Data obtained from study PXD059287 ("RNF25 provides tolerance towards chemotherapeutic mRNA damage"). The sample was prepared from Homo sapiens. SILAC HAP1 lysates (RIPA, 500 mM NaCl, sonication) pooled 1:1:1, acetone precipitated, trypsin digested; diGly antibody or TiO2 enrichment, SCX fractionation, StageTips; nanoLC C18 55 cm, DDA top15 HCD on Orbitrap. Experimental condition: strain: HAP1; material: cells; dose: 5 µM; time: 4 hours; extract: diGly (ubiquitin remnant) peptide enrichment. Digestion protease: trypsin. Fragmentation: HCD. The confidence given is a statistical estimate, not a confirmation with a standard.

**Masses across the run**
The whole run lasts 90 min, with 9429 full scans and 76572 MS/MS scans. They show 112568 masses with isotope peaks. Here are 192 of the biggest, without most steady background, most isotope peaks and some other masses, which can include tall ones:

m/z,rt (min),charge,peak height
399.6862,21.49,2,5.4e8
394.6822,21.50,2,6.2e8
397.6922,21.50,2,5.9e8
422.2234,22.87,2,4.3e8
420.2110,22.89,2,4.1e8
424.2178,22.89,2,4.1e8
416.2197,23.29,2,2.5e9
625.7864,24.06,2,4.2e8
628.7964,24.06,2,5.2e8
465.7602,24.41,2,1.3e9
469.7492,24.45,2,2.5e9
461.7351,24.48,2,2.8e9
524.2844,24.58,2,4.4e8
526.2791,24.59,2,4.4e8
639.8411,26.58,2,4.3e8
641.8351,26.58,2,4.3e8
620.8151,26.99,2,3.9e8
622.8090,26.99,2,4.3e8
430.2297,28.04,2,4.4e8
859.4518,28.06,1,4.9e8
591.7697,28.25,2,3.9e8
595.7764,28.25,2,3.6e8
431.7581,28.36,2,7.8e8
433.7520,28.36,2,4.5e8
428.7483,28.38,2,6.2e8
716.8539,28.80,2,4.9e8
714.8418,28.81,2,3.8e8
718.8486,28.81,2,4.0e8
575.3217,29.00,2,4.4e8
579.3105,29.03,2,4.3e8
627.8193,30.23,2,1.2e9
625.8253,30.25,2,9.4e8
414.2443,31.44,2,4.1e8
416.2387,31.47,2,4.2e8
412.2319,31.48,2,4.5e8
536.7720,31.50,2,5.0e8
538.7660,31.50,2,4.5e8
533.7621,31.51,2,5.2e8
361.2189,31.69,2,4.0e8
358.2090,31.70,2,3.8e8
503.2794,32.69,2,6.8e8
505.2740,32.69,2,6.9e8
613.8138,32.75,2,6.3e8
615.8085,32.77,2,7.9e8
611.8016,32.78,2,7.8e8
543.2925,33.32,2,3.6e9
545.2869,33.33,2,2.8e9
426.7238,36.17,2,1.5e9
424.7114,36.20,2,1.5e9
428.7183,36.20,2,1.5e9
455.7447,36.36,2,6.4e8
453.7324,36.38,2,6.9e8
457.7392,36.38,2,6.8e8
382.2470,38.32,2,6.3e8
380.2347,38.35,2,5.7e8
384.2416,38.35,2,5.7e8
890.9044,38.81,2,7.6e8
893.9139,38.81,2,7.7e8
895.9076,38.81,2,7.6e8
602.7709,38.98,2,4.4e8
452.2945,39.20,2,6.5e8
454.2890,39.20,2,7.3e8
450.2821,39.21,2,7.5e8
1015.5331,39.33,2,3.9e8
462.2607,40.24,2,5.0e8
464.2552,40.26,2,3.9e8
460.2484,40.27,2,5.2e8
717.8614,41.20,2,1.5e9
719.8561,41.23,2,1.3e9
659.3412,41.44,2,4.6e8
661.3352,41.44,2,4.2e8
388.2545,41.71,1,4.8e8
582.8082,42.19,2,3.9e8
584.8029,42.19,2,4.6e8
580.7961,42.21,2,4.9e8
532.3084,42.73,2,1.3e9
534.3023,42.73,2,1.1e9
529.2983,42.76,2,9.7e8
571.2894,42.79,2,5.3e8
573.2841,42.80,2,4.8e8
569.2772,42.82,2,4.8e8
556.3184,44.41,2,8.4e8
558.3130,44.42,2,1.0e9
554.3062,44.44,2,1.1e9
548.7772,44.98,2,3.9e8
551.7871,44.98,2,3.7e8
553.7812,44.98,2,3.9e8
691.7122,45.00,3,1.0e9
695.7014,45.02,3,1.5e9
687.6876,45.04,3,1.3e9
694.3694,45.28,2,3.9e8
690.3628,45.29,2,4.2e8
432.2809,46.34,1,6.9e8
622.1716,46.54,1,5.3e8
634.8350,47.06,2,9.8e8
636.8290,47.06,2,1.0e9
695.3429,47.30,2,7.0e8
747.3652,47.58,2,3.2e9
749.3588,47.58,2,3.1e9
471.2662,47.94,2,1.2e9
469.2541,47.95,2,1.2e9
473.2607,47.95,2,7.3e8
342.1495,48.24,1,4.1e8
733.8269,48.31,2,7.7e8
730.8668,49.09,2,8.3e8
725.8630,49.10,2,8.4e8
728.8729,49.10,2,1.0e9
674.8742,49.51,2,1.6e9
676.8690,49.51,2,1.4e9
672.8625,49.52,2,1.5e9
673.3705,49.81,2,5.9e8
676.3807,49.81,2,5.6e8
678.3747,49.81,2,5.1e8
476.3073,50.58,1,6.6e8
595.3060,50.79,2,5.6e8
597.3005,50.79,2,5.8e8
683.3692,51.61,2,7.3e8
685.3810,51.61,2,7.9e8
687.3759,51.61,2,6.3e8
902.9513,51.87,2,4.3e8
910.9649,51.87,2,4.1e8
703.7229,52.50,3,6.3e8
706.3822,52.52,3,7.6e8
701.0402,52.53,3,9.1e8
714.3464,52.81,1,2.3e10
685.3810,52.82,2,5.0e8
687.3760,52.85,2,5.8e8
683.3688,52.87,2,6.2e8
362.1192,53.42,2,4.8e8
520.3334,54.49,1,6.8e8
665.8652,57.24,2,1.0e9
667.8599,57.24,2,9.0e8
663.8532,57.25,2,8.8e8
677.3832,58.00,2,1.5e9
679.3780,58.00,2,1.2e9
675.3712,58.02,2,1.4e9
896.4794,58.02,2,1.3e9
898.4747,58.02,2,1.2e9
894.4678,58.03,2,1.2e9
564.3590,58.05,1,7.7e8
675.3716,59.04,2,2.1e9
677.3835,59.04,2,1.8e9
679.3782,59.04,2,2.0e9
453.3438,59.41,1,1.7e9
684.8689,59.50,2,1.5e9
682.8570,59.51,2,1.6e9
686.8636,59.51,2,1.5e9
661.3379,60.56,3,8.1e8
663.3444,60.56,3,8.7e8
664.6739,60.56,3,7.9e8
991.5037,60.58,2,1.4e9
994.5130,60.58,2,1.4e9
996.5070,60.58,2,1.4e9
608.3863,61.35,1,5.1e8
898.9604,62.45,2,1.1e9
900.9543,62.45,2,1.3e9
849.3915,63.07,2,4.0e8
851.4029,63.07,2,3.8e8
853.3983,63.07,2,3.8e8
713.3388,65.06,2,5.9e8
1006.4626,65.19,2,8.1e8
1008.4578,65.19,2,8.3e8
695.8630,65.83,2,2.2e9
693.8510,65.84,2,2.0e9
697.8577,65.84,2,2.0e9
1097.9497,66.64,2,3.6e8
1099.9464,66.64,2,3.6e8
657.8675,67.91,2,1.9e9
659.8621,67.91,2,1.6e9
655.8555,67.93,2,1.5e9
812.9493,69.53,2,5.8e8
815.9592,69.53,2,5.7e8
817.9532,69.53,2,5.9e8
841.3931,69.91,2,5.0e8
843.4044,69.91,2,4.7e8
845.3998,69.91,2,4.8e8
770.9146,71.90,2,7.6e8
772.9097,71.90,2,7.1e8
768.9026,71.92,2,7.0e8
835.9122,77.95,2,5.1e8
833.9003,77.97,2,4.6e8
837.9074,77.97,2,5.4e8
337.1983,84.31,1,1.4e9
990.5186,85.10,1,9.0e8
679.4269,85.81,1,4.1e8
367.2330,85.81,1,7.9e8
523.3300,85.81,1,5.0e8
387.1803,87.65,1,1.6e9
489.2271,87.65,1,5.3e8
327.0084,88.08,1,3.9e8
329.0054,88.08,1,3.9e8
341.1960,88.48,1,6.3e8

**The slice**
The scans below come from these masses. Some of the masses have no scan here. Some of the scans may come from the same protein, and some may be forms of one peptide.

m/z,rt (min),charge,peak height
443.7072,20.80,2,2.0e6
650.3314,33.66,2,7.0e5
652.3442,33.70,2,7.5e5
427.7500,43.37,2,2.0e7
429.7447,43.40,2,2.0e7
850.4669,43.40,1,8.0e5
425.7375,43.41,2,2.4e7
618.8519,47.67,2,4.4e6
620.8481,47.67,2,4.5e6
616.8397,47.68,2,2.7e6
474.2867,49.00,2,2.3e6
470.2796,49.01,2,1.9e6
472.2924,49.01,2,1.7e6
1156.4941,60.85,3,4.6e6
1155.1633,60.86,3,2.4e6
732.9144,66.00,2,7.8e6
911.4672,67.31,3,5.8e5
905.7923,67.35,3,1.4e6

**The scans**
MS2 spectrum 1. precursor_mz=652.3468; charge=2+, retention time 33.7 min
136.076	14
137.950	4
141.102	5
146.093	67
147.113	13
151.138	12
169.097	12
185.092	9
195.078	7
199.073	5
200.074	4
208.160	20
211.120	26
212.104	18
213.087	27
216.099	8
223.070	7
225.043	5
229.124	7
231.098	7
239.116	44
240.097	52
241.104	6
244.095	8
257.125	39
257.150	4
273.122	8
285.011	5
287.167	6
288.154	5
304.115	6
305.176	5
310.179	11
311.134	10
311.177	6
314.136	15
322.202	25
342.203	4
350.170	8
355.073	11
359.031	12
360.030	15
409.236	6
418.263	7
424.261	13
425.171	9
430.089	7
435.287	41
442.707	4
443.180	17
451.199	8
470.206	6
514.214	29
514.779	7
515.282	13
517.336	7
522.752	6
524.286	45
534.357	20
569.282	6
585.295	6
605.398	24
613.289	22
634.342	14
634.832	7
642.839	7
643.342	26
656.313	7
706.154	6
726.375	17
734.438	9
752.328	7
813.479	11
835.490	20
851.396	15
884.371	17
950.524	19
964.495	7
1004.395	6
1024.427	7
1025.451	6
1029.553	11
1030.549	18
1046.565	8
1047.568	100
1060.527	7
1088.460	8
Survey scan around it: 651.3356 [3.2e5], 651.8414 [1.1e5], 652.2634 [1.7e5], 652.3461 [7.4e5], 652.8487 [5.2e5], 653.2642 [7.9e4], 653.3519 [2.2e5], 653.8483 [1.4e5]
Explained peaks: 151.138 y1+ +K(+4), 208.160 y2+ +G, 322.202 y3+ +N, 435.287 y4+ +L, 534.357 y5+ +V, 605.398 y6+ +A, 734.438 y7+ +E, 835.490 y8+ +T, 950.524 y9+ +D, 1047.568 y10+ +P, 524.286 y10++, 257.125 b2+ +QQ, 305.176 y3-NH3+, 418.263 y4-NH3+, 517.336 y5-NH3+, 409.236 y8-H2O++, 1029.553 y10-H2O+, 1030.549 y10-NH3+, 515.282 y10-H2O++, 239.116 b2-H2O+, 240.097 b2-NH3+, 451.199 b4-H2O+, 752.328 b7-H2O+, 851.396 b8-H2O+, 643.342 precursor-H2O++, 185.092 internal PD-CO, 213.087 internal PD, 231.098 internal TE, 314.136 internal PDT, 443.180 internal PDTE, 514.214 internal PDTEA, 613.289 internal PDTEAV
Sequence: QQPDTEAVLNGK(+4)
How sure: 0.99
From: Methylosome subunit pICln (CLNS1A, P54105)

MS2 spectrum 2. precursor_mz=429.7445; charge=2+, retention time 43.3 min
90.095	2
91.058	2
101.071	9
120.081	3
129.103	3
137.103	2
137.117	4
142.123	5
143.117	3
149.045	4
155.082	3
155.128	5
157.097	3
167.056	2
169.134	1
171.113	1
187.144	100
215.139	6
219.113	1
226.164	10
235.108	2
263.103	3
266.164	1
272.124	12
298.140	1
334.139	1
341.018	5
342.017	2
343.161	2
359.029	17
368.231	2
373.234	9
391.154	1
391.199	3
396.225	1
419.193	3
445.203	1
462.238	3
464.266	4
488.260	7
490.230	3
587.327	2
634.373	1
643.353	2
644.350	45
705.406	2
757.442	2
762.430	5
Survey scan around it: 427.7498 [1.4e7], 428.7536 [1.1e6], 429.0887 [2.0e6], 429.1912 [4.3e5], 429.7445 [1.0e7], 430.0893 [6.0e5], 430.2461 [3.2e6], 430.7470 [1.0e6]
Explained peaks: 155.128 y1+ +K(+8), 226.164 y2+ +A, 373.234 y3+ +F, 488.260 y4+ +D, 587.327 y5+ +V, 644.350 y6+ +G, 215.139 b2+ +TI, 137.117 y1-H2O+, 187.144 a2+, 129.103 internal GV-CO, 143.117 internal IG-CO, 157.097 internal GV, 171.113 internal IG, 219.113 internal FA, 235.108 internal DF-CO, 263.103 internal DF, 272.124 internal GVD, 334.139 internal DFA, 419.193 internal GVDF, 120.081 F immonium
Sequence: TIGVDFAK(+8)
How sure: 0.99
From: RNA-binding protein 5 (RBM5, P52756)

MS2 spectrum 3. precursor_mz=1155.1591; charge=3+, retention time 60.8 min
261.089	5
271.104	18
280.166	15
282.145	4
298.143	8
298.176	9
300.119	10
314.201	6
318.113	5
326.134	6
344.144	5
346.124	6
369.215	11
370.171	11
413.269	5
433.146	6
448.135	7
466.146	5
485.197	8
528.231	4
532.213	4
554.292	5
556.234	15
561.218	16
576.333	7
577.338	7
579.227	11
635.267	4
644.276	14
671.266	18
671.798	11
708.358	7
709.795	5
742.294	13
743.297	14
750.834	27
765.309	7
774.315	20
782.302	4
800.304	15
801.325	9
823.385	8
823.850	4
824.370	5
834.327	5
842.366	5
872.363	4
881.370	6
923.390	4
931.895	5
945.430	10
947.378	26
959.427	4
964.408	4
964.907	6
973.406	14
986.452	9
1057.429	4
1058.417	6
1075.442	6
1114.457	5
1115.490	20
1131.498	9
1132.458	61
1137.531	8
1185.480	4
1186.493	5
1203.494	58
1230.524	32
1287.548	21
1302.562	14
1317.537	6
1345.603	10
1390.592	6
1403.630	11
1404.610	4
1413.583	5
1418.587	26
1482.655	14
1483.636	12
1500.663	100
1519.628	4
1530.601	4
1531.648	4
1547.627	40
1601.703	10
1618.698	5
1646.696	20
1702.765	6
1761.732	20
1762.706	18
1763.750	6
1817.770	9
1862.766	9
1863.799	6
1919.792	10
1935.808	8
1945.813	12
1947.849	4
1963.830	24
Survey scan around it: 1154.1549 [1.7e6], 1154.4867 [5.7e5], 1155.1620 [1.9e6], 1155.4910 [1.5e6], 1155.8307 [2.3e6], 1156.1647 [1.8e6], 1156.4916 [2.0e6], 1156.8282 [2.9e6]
Explained peaks: 271.104 y2+ +DH, 370.171 y3+ +V, 485.197 y4+ +D, 556.234 y5+ +A, 671.266 y6+ +D, 800.304 y7+ +E, 947.378 y8+ +F, 1075.442 y9+ +Q, 1132.458 y10+ +G, 1203.494 y11+ +A, 1302.562 y12+ +V, 1403.630 y13+ +T, 1500.663 y14+ +P, 750.834 y14++, 1601.703 y15+ +T, 1702.765 y16+ +T, 1817.770 y17+ +D, 346.124 b3+ +TED, 708.358 b6+ +SIR(+6), 823.385 b7+ +D, 986.452 b8+ +Y, 1115.490 b9+ +E, 1230.524 b10+ +D, 1287.548 b11+ +G, 644.276 b11++, 1418.587 b12+ +M, 709.795 b12++, 1547.627 b13+ +E, 774.315 b13++, 1646.696 b14+ +V, 823.850 b14++, 1761.732 b15+ +D, 881.370 b15++, 1862.766 b16+ +T, 931.895 b16++, 1963.830 b17+ +T, 782.302 y7-H2O+, 1057.429 y9-H2O+, 1058.417 y9-NH3+, 1114.457 y10-H2O+, 1185.480 y11-H2O+, 1482.655 y14-H2O+, 1483.636 y14-NH3+, 528.231 b5-H2O+, 635.267 b11-H2O++, 1530.601 b13-NH3+, 765.309 b13-H2O++, 872.363 b15-H2O++, 923.390 b16-NH3++, 1945.813 b17-H2O+, 973.406 b17-H2O++, 1186.493 b22-NH3++, 1390.592 a12+, 1519.628 a13+, 1618.698 a14+, 261.089 internal ME, 280.166 internal PTV-H2O, 298.176 internal PTV, 318.113 internal GME, 326.134 internal EVD-H2O, 344.144 internal EVD, 369.215 internal PTVA, 554.292 internal PTVAGQ
Sequence: TEDSIR(+6)DYEDGMEVDTTPTVAGQFEDADVDH
How sure: 0.99
From: Methylosome subunit pICln (CLNS1A, P54105)

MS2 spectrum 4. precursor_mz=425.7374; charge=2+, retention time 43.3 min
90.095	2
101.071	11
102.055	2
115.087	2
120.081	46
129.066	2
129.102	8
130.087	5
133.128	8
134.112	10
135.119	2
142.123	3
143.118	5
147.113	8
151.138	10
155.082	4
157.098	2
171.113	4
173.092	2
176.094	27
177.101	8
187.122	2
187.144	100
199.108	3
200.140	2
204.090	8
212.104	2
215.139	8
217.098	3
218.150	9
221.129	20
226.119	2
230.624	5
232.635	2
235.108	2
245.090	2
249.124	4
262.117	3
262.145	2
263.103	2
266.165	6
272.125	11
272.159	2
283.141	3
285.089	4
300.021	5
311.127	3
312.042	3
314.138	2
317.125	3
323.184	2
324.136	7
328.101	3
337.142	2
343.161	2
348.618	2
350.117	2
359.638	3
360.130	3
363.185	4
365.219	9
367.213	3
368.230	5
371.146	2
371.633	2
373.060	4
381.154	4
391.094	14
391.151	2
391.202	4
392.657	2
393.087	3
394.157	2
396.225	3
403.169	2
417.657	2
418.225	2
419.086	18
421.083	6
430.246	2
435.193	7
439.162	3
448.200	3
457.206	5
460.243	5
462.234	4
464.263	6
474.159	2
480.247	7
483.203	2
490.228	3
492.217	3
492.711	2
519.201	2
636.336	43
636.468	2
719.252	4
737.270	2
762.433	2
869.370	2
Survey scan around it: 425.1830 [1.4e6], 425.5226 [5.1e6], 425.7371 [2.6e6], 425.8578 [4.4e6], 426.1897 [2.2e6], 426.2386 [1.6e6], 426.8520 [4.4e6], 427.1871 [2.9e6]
Relative to scan 2, the neutral mass is about 8.01 Da lighter. Shared peaks include scan 2's b2+. Shifted by that mass: that scan's y1+ to 147.113, y2+ to 218.150, y3+ to 365.219, y4+ to 480.247, y6+ to 636.336.
Explained peaks: 147.113 y1+ +K, 218.150 y2+ +A, 365.219 y3+ +F, 480.247 y4+ +D, 636.336 y6+ +GV, 215.139 b2+ +TI, 272.159 b3+ +G, 129.102 y1-H2O+, 130.087 y1-NH3+, 200.140 y2-H2O+, 462.234 y4-H2O+, 187.144 a2+, 272.125 internal GVD, 120.081 F immonium
Sequence: TIGVDFAK
How sure: 0.99
From: RNA-binding protein 5 (RBM5, P52756)

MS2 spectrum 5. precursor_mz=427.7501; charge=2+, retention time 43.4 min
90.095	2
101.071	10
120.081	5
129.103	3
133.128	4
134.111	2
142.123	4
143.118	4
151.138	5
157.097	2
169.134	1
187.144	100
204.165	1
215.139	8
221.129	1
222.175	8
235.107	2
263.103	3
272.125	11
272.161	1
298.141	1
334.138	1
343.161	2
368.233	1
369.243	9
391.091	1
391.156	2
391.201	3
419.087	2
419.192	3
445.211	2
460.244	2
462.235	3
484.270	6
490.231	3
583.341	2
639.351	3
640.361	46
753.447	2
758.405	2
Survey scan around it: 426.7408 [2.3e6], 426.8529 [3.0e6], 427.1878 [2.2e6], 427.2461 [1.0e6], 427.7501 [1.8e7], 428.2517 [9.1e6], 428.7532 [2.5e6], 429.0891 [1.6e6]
Relative to scan 4, the neutral mass is about 4.03 Da heavier. The peaks in common include scan 4's b2+ and b3+. Shifted by that mass: that scan's y1+ to 151.138, y2+ to 222.175, y3+ to 369.243, y4+ to 484.270, y6+ to 640.361.
Explained peaks: 151.138 y1+ +K(+4), 222.175 y2+ +A, 369.243 y3+ +F, 484.270 y4+ +D, 583.341 y5+ +V, 640.361 y6+ +G, 753.447 y7+ +I, 215.139 b2+ +TI, 272.161 b3+ +G, 133.128 y1-H2O+, 134.111 y1-NH3+, 204.165 y2-H2O+, 187.144 a2+, 129.103 internal GV-CO, 157.097 internal GV, 235.107 internal DF-CO, 263.103 internal DF, 272.125 internal GVD, 334.138 internal DFA, 419.192 internal GVDF, 120.081 F immonium
Sequence: TIGVDFAK(+4)
How sure: 0.99
From: RNA-binding protein 5 (RBM5, P52756)

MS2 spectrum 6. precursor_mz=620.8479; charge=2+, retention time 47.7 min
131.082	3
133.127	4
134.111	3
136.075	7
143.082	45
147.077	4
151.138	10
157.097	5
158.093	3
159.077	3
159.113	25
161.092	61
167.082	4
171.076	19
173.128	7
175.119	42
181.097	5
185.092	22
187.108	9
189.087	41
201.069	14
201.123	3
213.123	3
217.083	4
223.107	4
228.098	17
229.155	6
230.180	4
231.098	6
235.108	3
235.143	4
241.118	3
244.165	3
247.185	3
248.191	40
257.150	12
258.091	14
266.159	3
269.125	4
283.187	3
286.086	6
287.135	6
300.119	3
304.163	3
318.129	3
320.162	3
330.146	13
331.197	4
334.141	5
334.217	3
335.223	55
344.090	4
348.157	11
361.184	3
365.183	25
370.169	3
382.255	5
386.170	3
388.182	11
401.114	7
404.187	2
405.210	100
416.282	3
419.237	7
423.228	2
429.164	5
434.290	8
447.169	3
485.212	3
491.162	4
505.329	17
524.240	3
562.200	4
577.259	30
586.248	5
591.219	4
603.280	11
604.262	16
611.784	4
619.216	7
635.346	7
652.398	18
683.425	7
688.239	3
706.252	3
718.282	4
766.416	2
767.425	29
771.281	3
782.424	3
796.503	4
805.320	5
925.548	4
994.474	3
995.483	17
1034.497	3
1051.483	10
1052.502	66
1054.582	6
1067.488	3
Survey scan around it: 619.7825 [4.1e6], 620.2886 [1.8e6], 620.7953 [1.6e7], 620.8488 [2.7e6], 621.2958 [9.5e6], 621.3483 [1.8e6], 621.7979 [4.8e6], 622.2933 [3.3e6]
Explained peaks: 283.187 y2+ +QK(+8), 382.255 y3+ +V, 683.425 y6+ +STL, 796.503 y7+ +I, 925.548 y8+ +E, 1054.582 y9+ +E, 187.108 b2+ +SV, 266.159 y2-NH3+, 159.113 a2+
Sequence: SVEEISTLVQK(+8)
How sure: 0.30
From: Large ribosomal subunit protein mL43 (MRPL43, Q8N983), if the peptide is right

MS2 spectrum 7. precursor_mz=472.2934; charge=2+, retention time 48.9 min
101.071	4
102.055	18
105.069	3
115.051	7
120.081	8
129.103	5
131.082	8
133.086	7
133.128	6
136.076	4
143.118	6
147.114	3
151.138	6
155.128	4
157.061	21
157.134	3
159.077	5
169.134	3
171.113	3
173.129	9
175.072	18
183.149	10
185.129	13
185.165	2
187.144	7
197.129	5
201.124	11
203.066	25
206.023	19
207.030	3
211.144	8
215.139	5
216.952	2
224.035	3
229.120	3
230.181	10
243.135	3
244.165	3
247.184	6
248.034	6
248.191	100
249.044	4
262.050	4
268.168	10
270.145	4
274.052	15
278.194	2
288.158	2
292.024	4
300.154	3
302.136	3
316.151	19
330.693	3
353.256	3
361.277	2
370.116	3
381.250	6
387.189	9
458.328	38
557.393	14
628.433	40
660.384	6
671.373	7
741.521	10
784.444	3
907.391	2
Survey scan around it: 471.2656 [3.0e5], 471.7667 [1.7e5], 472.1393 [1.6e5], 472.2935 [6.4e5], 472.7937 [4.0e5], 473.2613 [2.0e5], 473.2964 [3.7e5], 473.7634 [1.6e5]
Explained peaks: 151.138 y1+ +K(+4), 248.191 y2+ +P, 361.277 y3+ +I, 458.328 y4+ +P, 557.393 y5+ +V, 628.433 y6+ +A, 741.521 y7+ +I, 203.066 b2+ +SD, 316.151 b3+ +I, 387.189 b4+ +A, 133.128 y1-H2O+, 230.181 y2-H2O+, 175.072 a2+, 288.158 a3+, 143.118 internal AV-CO, 157.134 internal IA-CO, 169.134 internal VP-CO, 171.113 internal AV, 183.149 internal PI-CO, 185.129 internal IA, 197.129 internal VP, 201.124 internal DI-CO, 211.144 internal PI, 229.120 internal DI, 268.168 internal AVP, 300.154 internal DIA, 381.250 internal IAVP
Sequence: SDIAVPIPK(+4)
How sure: 0.99
From: Quinone oxidoreductase (CRYZ, Q08257)

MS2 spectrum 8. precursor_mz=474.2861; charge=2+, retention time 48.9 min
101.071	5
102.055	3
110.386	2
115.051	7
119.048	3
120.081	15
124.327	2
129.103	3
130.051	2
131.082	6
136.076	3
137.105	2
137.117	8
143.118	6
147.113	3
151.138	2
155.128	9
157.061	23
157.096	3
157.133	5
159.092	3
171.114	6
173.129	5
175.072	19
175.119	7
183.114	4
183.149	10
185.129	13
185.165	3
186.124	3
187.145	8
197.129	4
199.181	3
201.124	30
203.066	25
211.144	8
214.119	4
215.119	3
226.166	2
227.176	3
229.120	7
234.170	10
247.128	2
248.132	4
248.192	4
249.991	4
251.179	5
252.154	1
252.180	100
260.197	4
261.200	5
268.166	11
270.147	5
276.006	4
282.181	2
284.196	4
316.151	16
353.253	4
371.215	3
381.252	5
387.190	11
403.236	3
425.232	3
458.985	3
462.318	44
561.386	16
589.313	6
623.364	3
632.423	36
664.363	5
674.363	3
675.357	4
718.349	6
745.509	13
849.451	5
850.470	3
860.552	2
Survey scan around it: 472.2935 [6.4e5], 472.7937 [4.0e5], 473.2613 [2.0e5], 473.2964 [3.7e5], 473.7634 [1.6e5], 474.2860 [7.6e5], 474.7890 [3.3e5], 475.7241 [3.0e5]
Against scan 7, this peptide measures about 3.99 Da heavier. Recurring here: that scan's b2+, b3+ and b4+. Shifted by that mass: scan 7's y1+ to 155.128, y2+ to 252.180, y4+ to 462.318, y5+ to 561.386, y6+ to 632.423.
Explained peaks: 155.128 y1+ +K(+8), 252.180 y2+ +P, 462.318 y4+ +PI, 561.386 y5+ +V, 632.423 y6+ +A, 745.509 y7+ +I, 203.066 b2+ +SD, 316.151 b3+ +I, 387.190 b4+ +A, 137.117 y1-H2O+, 234.170 y2-H2O+, 175.072 a2+, 143.118 internal AV-CO, 157.133 internal IA-CO, 171.114 internal AV, 183.149 internal PI-CO, 185.129 internal IA, 197.129 internal VP, 201.124 internal DI-CO, 211.144 internal PI, 229.120 internal DI, 268.166 internal AVP, 284.196 internal IAV, 381.252 internal IAVP
Sequence: SDIAVPIPK(+8)
How sure: 0.99
From: Quinone oxidoreductase (CRYZ, Q08257)

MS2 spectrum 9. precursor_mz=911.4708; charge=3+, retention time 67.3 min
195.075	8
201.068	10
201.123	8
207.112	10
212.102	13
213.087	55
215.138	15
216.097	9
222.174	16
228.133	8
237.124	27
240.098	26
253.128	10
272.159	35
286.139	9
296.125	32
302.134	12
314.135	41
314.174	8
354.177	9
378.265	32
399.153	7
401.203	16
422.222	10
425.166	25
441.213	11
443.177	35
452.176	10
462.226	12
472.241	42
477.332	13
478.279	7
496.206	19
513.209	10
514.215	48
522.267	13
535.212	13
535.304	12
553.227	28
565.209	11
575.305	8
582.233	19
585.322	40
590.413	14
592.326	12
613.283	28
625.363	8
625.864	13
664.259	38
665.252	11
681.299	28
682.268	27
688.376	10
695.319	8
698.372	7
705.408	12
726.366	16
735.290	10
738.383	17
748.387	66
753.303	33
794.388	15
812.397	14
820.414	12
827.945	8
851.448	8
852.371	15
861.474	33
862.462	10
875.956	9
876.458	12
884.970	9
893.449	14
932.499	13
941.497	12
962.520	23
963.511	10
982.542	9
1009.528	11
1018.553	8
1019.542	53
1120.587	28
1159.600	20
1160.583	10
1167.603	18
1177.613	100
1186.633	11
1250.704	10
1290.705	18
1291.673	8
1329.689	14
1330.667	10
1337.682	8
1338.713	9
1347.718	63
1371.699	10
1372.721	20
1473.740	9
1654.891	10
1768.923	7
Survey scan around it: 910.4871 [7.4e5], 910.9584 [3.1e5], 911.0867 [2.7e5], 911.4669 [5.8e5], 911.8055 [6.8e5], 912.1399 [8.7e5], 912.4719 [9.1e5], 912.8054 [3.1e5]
Explained peaks: 462.226 y4+, 575.305 y5+ +I, 738.383 y6+ +Y, 851.448 y7+ +L, 1009.528 y9+ +GT, 1167.603 y11+ +GT, 1337.682 y13+ +GL, 875.956 y16++ +NGK(gg), 932.499 y17++ +L, 354.177 b3+ +QQP, 240.098 b2-NH3+, 452.176 b4-NH3+, 553.227 b5-NH3+, 682.268 b6-NH3+, 753.303 b7-NH3+, 852.371 b8-NH3+, 876.458 y16++ iso1
Sequence: QQPDTEAVLNGK(gg)GLGTGTLYIAESR
How sure: 0.90
From: Methylosome subunit pICln (CLNS1A, P54105)

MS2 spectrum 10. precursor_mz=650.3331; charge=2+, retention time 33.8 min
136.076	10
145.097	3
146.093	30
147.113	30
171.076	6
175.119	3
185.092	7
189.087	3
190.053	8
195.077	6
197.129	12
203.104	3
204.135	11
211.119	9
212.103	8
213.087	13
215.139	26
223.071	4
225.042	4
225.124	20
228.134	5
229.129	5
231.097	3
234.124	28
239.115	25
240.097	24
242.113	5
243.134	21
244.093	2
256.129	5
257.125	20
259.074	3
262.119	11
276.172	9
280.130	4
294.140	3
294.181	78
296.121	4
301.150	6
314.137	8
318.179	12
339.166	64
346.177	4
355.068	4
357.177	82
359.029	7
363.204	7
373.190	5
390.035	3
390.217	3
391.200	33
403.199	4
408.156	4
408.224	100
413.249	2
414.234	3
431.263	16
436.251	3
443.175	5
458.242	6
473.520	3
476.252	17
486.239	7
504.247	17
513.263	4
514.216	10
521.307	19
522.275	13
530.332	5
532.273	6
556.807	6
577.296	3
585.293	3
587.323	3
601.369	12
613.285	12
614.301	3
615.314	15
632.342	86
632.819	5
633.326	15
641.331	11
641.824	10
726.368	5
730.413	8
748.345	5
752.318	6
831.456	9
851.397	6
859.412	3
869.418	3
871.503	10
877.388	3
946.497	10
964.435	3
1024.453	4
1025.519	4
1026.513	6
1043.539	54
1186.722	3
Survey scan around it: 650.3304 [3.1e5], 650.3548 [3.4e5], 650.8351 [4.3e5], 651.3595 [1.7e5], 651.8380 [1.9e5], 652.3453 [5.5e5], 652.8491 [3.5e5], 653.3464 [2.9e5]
Against scan 1, this peptide measures about 4.03 Da lighter. Shared peaks include scan 1's b2+. Shifted by that mass: that scan's y1+ to 147.113, y2+ to 204.135, y3+ to 318.179, y4+ to 431.263, y5+ to 530.332.
Explained peaks: 147.113 y1+ +K, 204.135 y2+ +G, 318.179 y3+ +N, 431.263 y4+ +L, 530.332 y5+ +V, 601.369 y6+ +A, 730.413 y7+ +E, 831.456 y8+ +T, 946.497 y9+ +D, 1043.539 y10+ +P, 522.275 y10++, 257.125 b2+ +QQ, 301.150 y3-NH3+, 414.234 y4-NH3+, 1025.519 y10-H2O+, 1026.513 y10-NH3+, 513.263 y10-H2O++, 577.296 y11-H2O++, 239.115 b2-H2O+, 240.097 b2-NH3+, 752.318 b7-H2O+, 851.397 b8-H2O+, 229.129 a2+, 641.331 precursor-H2O++, 641.824 precursor-NH3++, 314.137 internal PDT, 514.216 internal PDTEA, 613.285 internal PDTEAV
Sequence: QQPDTEAVLNGK
How sure: 0.99
From: Methylosome subunit pICln (CLNS1A, P54105)

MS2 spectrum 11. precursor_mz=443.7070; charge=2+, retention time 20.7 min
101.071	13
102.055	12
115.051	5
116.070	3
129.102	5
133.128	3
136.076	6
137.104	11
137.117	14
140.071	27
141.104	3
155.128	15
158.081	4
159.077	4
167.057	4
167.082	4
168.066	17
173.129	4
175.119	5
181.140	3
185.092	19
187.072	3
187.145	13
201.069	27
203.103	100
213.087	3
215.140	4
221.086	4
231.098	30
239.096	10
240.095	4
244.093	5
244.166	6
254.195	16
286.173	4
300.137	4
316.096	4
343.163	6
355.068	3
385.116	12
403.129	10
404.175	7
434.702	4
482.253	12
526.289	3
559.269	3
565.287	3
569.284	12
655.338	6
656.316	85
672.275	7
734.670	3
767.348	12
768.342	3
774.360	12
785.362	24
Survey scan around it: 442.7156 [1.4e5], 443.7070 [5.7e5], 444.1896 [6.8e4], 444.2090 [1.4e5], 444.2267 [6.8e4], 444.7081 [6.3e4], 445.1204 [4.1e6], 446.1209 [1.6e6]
Explained peaks: 175.119 y1+ +R, 569.284 y4+ +QHE, 656.316 y5+ +S, 785.362 y6+ +E, 231.098 b2+ +TE, 767.348 y6-H2O+, 768.342 y6-NH3+, 213.087 b2-H2O+, 203.103 a2+, 434.702 precursor-H2O++, 101.071 Q immonium, 102.055 E immonium
Sequence: TESQHER
How sure: 0.90
From: Isoform 2 of Serine/threonine-protein kinase TAO2 (TAOK2, Q9UL54-2)

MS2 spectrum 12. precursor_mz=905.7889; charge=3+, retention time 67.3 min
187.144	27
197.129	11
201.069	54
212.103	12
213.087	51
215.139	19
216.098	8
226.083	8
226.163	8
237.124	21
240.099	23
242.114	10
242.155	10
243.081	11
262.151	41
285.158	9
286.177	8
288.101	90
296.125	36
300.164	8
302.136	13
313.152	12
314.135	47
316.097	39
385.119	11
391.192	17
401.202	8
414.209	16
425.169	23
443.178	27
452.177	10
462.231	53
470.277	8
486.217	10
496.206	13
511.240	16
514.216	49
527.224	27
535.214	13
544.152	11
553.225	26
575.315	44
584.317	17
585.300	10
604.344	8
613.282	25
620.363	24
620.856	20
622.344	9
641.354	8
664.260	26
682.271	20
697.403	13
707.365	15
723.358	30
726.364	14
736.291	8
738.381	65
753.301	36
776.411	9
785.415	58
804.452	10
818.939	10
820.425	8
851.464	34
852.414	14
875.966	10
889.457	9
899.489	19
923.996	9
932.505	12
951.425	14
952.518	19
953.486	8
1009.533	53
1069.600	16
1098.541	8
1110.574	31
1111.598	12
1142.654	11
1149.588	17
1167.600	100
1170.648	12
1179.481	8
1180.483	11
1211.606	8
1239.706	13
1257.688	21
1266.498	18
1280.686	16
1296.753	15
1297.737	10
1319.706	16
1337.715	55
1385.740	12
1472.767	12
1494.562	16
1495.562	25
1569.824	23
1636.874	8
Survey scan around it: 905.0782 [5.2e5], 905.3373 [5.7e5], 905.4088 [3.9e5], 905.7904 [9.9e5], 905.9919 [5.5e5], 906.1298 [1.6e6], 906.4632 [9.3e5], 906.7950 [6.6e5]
Against scan 9, this peptide measures about 17.05 Da lighter. The peaks in common include that scan's y4+, y5+, y6+, y7+, y9+, y11+, y16++ and y17++.
Explained peaks: 262.151 y2+ +SR, 391.192 y3+ +E, 462.231 y4+ +A, 575.315 y5+ +I, 738.381 y6+ +Y, 851.464 y7+ +L, 952.518 y8+ +T, 1009.533 y9+ +G, 1110.574 y10+ +T, 1167.600 y11+ +G, 1280.686 y12+ +L, 1337.715 y13+ +G, 1636.874 y15+ +GK(gg), 818.939 y15++, 875.966 y16++ +N, 932.505 y17++ +L, 240.099 b2+ +(pyro)-QQ, 452.177 b4+ +PD, 553.225 b5+ +T, 682.271 b6+ +E, 753.301 b7+ +A, 1149.588 y11-H2O+, 1319.706 y13-H2O+, 923.996 y17-NH3++, 535.214 b5-H2O+, 664.260 b6-H2O+, 736.291 b7-NH3+, 212.103 a2+, 216.098 internal GTG, 285.158 internal LNG, 296.125 internal PDT-H2O, 302.136 internal TEA, 314.135 internal PDT, 401.202 internal TEAV, 414.209 internal NGK(gg), 443.178 internal PDTE, 514.216 internal PDTEA, 613.282 internal PDTEAV
Sequence: (pyro)-QQPDTEAVLNGK(gg)GLGTGTLYIAESR
How sure: 0.99
From: Methylosome subunit pICln (CLNS1A, P54105)

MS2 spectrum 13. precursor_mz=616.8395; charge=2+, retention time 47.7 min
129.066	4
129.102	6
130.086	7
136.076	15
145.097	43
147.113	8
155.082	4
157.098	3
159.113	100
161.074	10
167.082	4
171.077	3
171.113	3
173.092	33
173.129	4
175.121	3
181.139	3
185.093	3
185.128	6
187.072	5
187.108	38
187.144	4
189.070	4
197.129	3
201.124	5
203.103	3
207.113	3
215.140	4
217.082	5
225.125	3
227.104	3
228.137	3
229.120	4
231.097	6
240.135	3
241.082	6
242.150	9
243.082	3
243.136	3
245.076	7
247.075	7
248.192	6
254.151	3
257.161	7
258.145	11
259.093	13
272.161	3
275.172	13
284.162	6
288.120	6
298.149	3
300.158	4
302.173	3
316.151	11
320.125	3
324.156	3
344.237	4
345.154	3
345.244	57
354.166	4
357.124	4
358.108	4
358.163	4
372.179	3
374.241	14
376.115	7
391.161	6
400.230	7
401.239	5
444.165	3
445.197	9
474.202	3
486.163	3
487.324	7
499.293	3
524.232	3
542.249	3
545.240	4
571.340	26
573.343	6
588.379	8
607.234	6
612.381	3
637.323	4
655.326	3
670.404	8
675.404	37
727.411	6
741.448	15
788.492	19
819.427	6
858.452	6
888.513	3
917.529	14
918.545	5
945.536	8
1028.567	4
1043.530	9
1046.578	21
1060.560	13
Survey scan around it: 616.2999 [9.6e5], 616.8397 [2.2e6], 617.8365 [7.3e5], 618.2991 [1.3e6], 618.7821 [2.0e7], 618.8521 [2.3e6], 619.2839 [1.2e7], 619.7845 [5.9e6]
Explained peaks: 147.113 y1+ +K, 275.172 y2+ +Q, 374.241 y3+ +V, 487.324 y4+ +L, 588.379 y5+ +T, 675.404 y6+ +S, 788.492 y7+ +I, 917.529 y8+ +E, 1046.578 y9+ +E, 187.108 b2+ +SV, 316.151 b3+ +E, 445.197 b4+ +E, 129.102 y1-H2O+, 130.086 y1-NH3+, 257.161 y2-H2O+, 258.145 y2-NH3+, 571.340 y5-NH3+, 1028.567 y9-H2O+, 159.113 a2+, 284.162 internal IST-H2O, 302.173 internal IST, 354.166 internal EEI-H2O, 358.163 internal VEE, 372.179 internal EEI, 401.239 internal STLV
Sequence: SVEEISTLVQK
How sure: 0.99
From: Large ribosomal subunit protein mL43 (MRPL43, Q8N983)

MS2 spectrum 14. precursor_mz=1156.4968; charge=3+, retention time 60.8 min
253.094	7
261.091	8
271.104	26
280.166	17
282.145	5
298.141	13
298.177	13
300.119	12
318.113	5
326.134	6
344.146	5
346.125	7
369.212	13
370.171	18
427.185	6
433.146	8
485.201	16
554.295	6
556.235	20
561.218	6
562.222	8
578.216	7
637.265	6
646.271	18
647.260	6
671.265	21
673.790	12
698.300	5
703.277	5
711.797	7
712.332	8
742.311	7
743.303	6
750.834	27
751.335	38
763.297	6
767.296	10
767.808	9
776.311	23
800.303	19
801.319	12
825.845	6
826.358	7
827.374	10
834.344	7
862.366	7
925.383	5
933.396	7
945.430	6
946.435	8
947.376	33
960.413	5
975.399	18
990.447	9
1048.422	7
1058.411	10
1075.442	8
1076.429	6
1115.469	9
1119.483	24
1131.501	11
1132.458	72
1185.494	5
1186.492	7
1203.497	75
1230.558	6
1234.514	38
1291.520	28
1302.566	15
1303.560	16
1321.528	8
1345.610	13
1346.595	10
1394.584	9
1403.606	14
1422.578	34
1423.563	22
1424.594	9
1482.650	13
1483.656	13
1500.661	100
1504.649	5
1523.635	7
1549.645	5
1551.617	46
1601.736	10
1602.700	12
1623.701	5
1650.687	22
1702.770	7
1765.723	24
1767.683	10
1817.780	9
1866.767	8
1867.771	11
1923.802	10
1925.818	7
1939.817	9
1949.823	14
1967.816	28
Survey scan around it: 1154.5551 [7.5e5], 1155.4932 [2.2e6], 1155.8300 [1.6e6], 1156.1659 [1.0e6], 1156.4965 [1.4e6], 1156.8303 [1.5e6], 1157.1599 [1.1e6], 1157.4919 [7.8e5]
Against scan 3, the neutral mass is about 4.01 Da heavier. The peaks in common include that scan's y11+, y12+, y13+, y14+, y14++, y15+, y16+ and y17+. Shifted by that mass, divided by the ion's charge: that scan's b8+ to 990.447, b9+ to 1119.483, b10+ to 1234.514, b11++ to 646.271, b12+ to 1422.578.
Explained peaks: 271.104 y2+ +DH, 370.171 y3+ +V, 485.201 y4+ +D, 556.235 y5+ +A, 671.265 y6+ +D, 800.303 y7+ +E, 947.376 y8+ +F, 1075.442 y9+ +Q, 1132.458 y10+ +G, 1203.497 y11+ +A, 1302.566 y12+ +V, 1403.606 y13+ +T, 1500.661 y14+ +P, 750.834 y14++, 1601.736 y15+ +T, 1702.770 y16+ +T, 1817.780 y17+ +D, 346.125 b3+ +TED, 827.374 b7+, 990.447 b8+ +Y, 1119.483 b9+ +E, 1234.514 b10+ +D, 1291.520 b11+ +G, 646.271 b11++, 1422.578 b12+ +M, 711.797 b12++, 1551.617 b13+ +E, 776.311 b13++, 1650.687 b14+ +V, 825.845 b14++, 1765.723 b15+ +D, 1866.767 b16+ +T, 1967.816 b17+ +T, 1549.645 b28++, 253.094 y2-H2O+, 1058.411 y9-NH3+, 1185.494 y11-H2O+, 1482.650 y14-H2O+, 1483.656 y14-NH3+, 742.311 y14-NH3++, 637.265 b11-H2O++, 703.277 b12-NH3++, 767.296 b13-H2O++, 767.808 b13-NH3++, 925.383 b16-NH3++, 1949.823 b17-H2O+, 975.399 b17-H2O++, 1394.584 a12+, 1939.817 a17+, 261.091 internal ME, 280.166 internal PTV-H2O, 282.145 internal R(+10)D, 298.177 internal PTV, 318.113 internal GME, 326.134 internal EVD-H2O, 344.146 internal EVD, 369.212 internal PTVA, 554.295 internal PTVAGQ, 751.335 y14++ iso1, 1186.492 y11-H2O+ iso1, 1303.560 y12+ iso1, 1867.771 b16+ iso1
Sequence: TEDSIR(+10)DYEDGMEVDTTPTVAGQFEDADVDH
How sure: 0.99
From: Methylosome subunit pICln (CLNS1A, P54105)

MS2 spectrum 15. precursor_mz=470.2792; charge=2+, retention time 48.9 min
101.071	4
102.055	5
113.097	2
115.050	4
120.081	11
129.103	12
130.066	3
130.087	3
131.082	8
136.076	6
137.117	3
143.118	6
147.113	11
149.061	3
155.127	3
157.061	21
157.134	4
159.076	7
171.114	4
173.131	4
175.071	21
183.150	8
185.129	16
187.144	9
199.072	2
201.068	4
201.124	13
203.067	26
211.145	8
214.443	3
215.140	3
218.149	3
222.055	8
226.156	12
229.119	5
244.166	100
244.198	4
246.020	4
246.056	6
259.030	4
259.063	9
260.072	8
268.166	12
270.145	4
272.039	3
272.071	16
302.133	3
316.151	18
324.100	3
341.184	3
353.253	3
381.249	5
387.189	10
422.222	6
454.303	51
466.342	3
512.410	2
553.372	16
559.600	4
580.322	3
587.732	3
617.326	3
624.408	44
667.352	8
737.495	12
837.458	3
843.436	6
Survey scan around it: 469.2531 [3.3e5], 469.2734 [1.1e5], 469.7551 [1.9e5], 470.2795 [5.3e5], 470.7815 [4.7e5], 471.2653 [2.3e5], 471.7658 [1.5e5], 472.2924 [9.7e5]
Against scan 7, this peptide measures about 4.03 Da lighter. Shared peaks include that scan's b2+, b3+ and b4+. Shifted by that mass: that scan's y1+ to 147.113, y2+ to 244.166, y4+ to 454.303, y5+ to 553.372, y6+ to 624.408.
Explained peaks: 147.113 y1+ +K, 244.166 y2+ +P, 454.303 y4+ +PI, 553.372 y5+ +V, 624.408 y6+ +A, 737.495 y7+ +I, 203.067 b2+ +SD, 316.151 b3+ +I, 387.189 b4+ +A, 129.103 y1-H2O+, 130.087 y1-NH3+, 226.156 y2-H2O+, 175.071 a2+, 143.118 internal AV-CO, 157.134 internal IA-CO, 171.114 internal AV, 183.150 internal PI-CO, 185.129 internal IA, 201.124 internal DI-CO, 211.145 internal PI, 229.119 internal DI, 268.166 internal AVP, 381.249 internal IAVP
Sequence: SDIAVPIPK
How sure: 0.99
From: Quinone oxidoreductase (CRYZ, Q08257)

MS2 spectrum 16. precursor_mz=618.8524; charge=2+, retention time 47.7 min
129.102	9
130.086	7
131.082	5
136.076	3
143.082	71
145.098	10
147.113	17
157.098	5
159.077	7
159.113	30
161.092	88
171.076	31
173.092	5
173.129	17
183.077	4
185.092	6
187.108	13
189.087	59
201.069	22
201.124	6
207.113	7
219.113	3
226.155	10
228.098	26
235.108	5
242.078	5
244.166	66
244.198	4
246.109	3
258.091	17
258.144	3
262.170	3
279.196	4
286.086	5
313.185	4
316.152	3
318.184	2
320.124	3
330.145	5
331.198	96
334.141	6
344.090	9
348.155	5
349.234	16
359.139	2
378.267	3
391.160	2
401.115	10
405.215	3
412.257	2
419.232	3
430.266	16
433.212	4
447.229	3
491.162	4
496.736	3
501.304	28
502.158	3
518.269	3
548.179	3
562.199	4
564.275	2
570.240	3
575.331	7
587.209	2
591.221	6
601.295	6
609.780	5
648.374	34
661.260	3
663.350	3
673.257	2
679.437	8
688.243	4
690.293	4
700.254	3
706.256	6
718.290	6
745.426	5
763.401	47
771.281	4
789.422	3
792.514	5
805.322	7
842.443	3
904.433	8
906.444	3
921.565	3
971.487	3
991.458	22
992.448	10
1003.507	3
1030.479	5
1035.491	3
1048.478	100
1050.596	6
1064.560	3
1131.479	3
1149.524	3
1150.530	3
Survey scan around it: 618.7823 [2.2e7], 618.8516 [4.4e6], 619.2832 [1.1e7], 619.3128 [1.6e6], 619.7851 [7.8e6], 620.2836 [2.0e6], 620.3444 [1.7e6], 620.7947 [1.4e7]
Explained peaks: 279.196 y2+ +QK(+4), 378.267 y3+ +V, 679.437 y6+ +STL, 792.514 y7+ +I, 921.565 y8+ +E, 1050.596 y9+ +E, 575.331 y10++ +V, 187.108 b2+ +SV, 316.152 b3+ +E, 262.170 y2-NH3+, 159.113 a2+
Sequence: SVEEISTLVQK(+4)
How sure: 0.40
From: Large ribosomal subunit protein mL43 (MRPL43, Q8N983), if the peptide is right

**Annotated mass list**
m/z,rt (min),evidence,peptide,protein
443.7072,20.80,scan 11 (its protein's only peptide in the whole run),TESQHER,TAOK2 (rests on one peptide)
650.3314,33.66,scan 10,QQPDTEAVLNGK,CLNS1A
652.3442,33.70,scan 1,QQPDTEAVLNGK(+4),CLNS1A
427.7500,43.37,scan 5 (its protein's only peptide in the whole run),TIGVDFAK(+4),RBM5 (rests on one peptide)
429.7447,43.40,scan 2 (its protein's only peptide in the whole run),TIGVDFAK(+8),RBM5 (rests on one peptide)
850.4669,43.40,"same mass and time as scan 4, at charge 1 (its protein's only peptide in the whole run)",TIGVDFAK,RBM5 (rests on one peptide)
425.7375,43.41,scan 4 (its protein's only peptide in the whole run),TIGVDFAK,RBM5 (rests on one peptide)
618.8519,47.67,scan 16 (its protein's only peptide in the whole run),SVEEISTLVQK(+4) (only a guess),"MRPL43, if the peptide is right (rests on one peptide)"
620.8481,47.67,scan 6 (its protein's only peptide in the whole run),SVEEISTLVQK(+8) (only a guess),"MRPL43, if the peptide is right (rests on one peptide)"
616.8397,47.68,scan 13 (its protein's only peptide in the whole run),SVEEISTLVQK,MRPL43 (rests on one peptide)
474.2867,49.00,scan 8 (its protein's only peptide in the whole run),SDIAVPIPK(+8),CRYZ (rests on one peptide)
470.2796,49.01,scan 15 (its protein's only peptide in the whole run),SDIAVPIPK,CRYZ (rests on one peptide)
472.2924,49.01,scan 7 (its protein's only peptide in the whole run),SDIAVPIPK(+4),CRYZ (rests on one peptide)
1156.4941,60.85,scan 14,TEDSIR(+10)DYEDGMEVDTTPTVAGQFEDADVDH,CLNS1A
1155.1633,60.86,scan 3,TEDSIR(+6)DYEDGMEVDTTPTVAGQFEDADVDH,CLNS1A
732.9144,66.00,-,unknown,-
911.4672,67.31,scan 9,QQPDTEAVLNGK(gg)GLGTGTLYIAESR,CLNS1A
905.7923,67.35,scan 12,(pyro)-QQPDTEAVLNGK(gg)GLGTGTLYIAESR,CLNS1A

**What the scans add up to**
- Scans 1, 3, 9, 10, 12 and 14: 3 peptides of Methylosome subunit pICln (CLNS1A, P54105). These scans cover residues 19-43 and 207-237 of its 237 residues.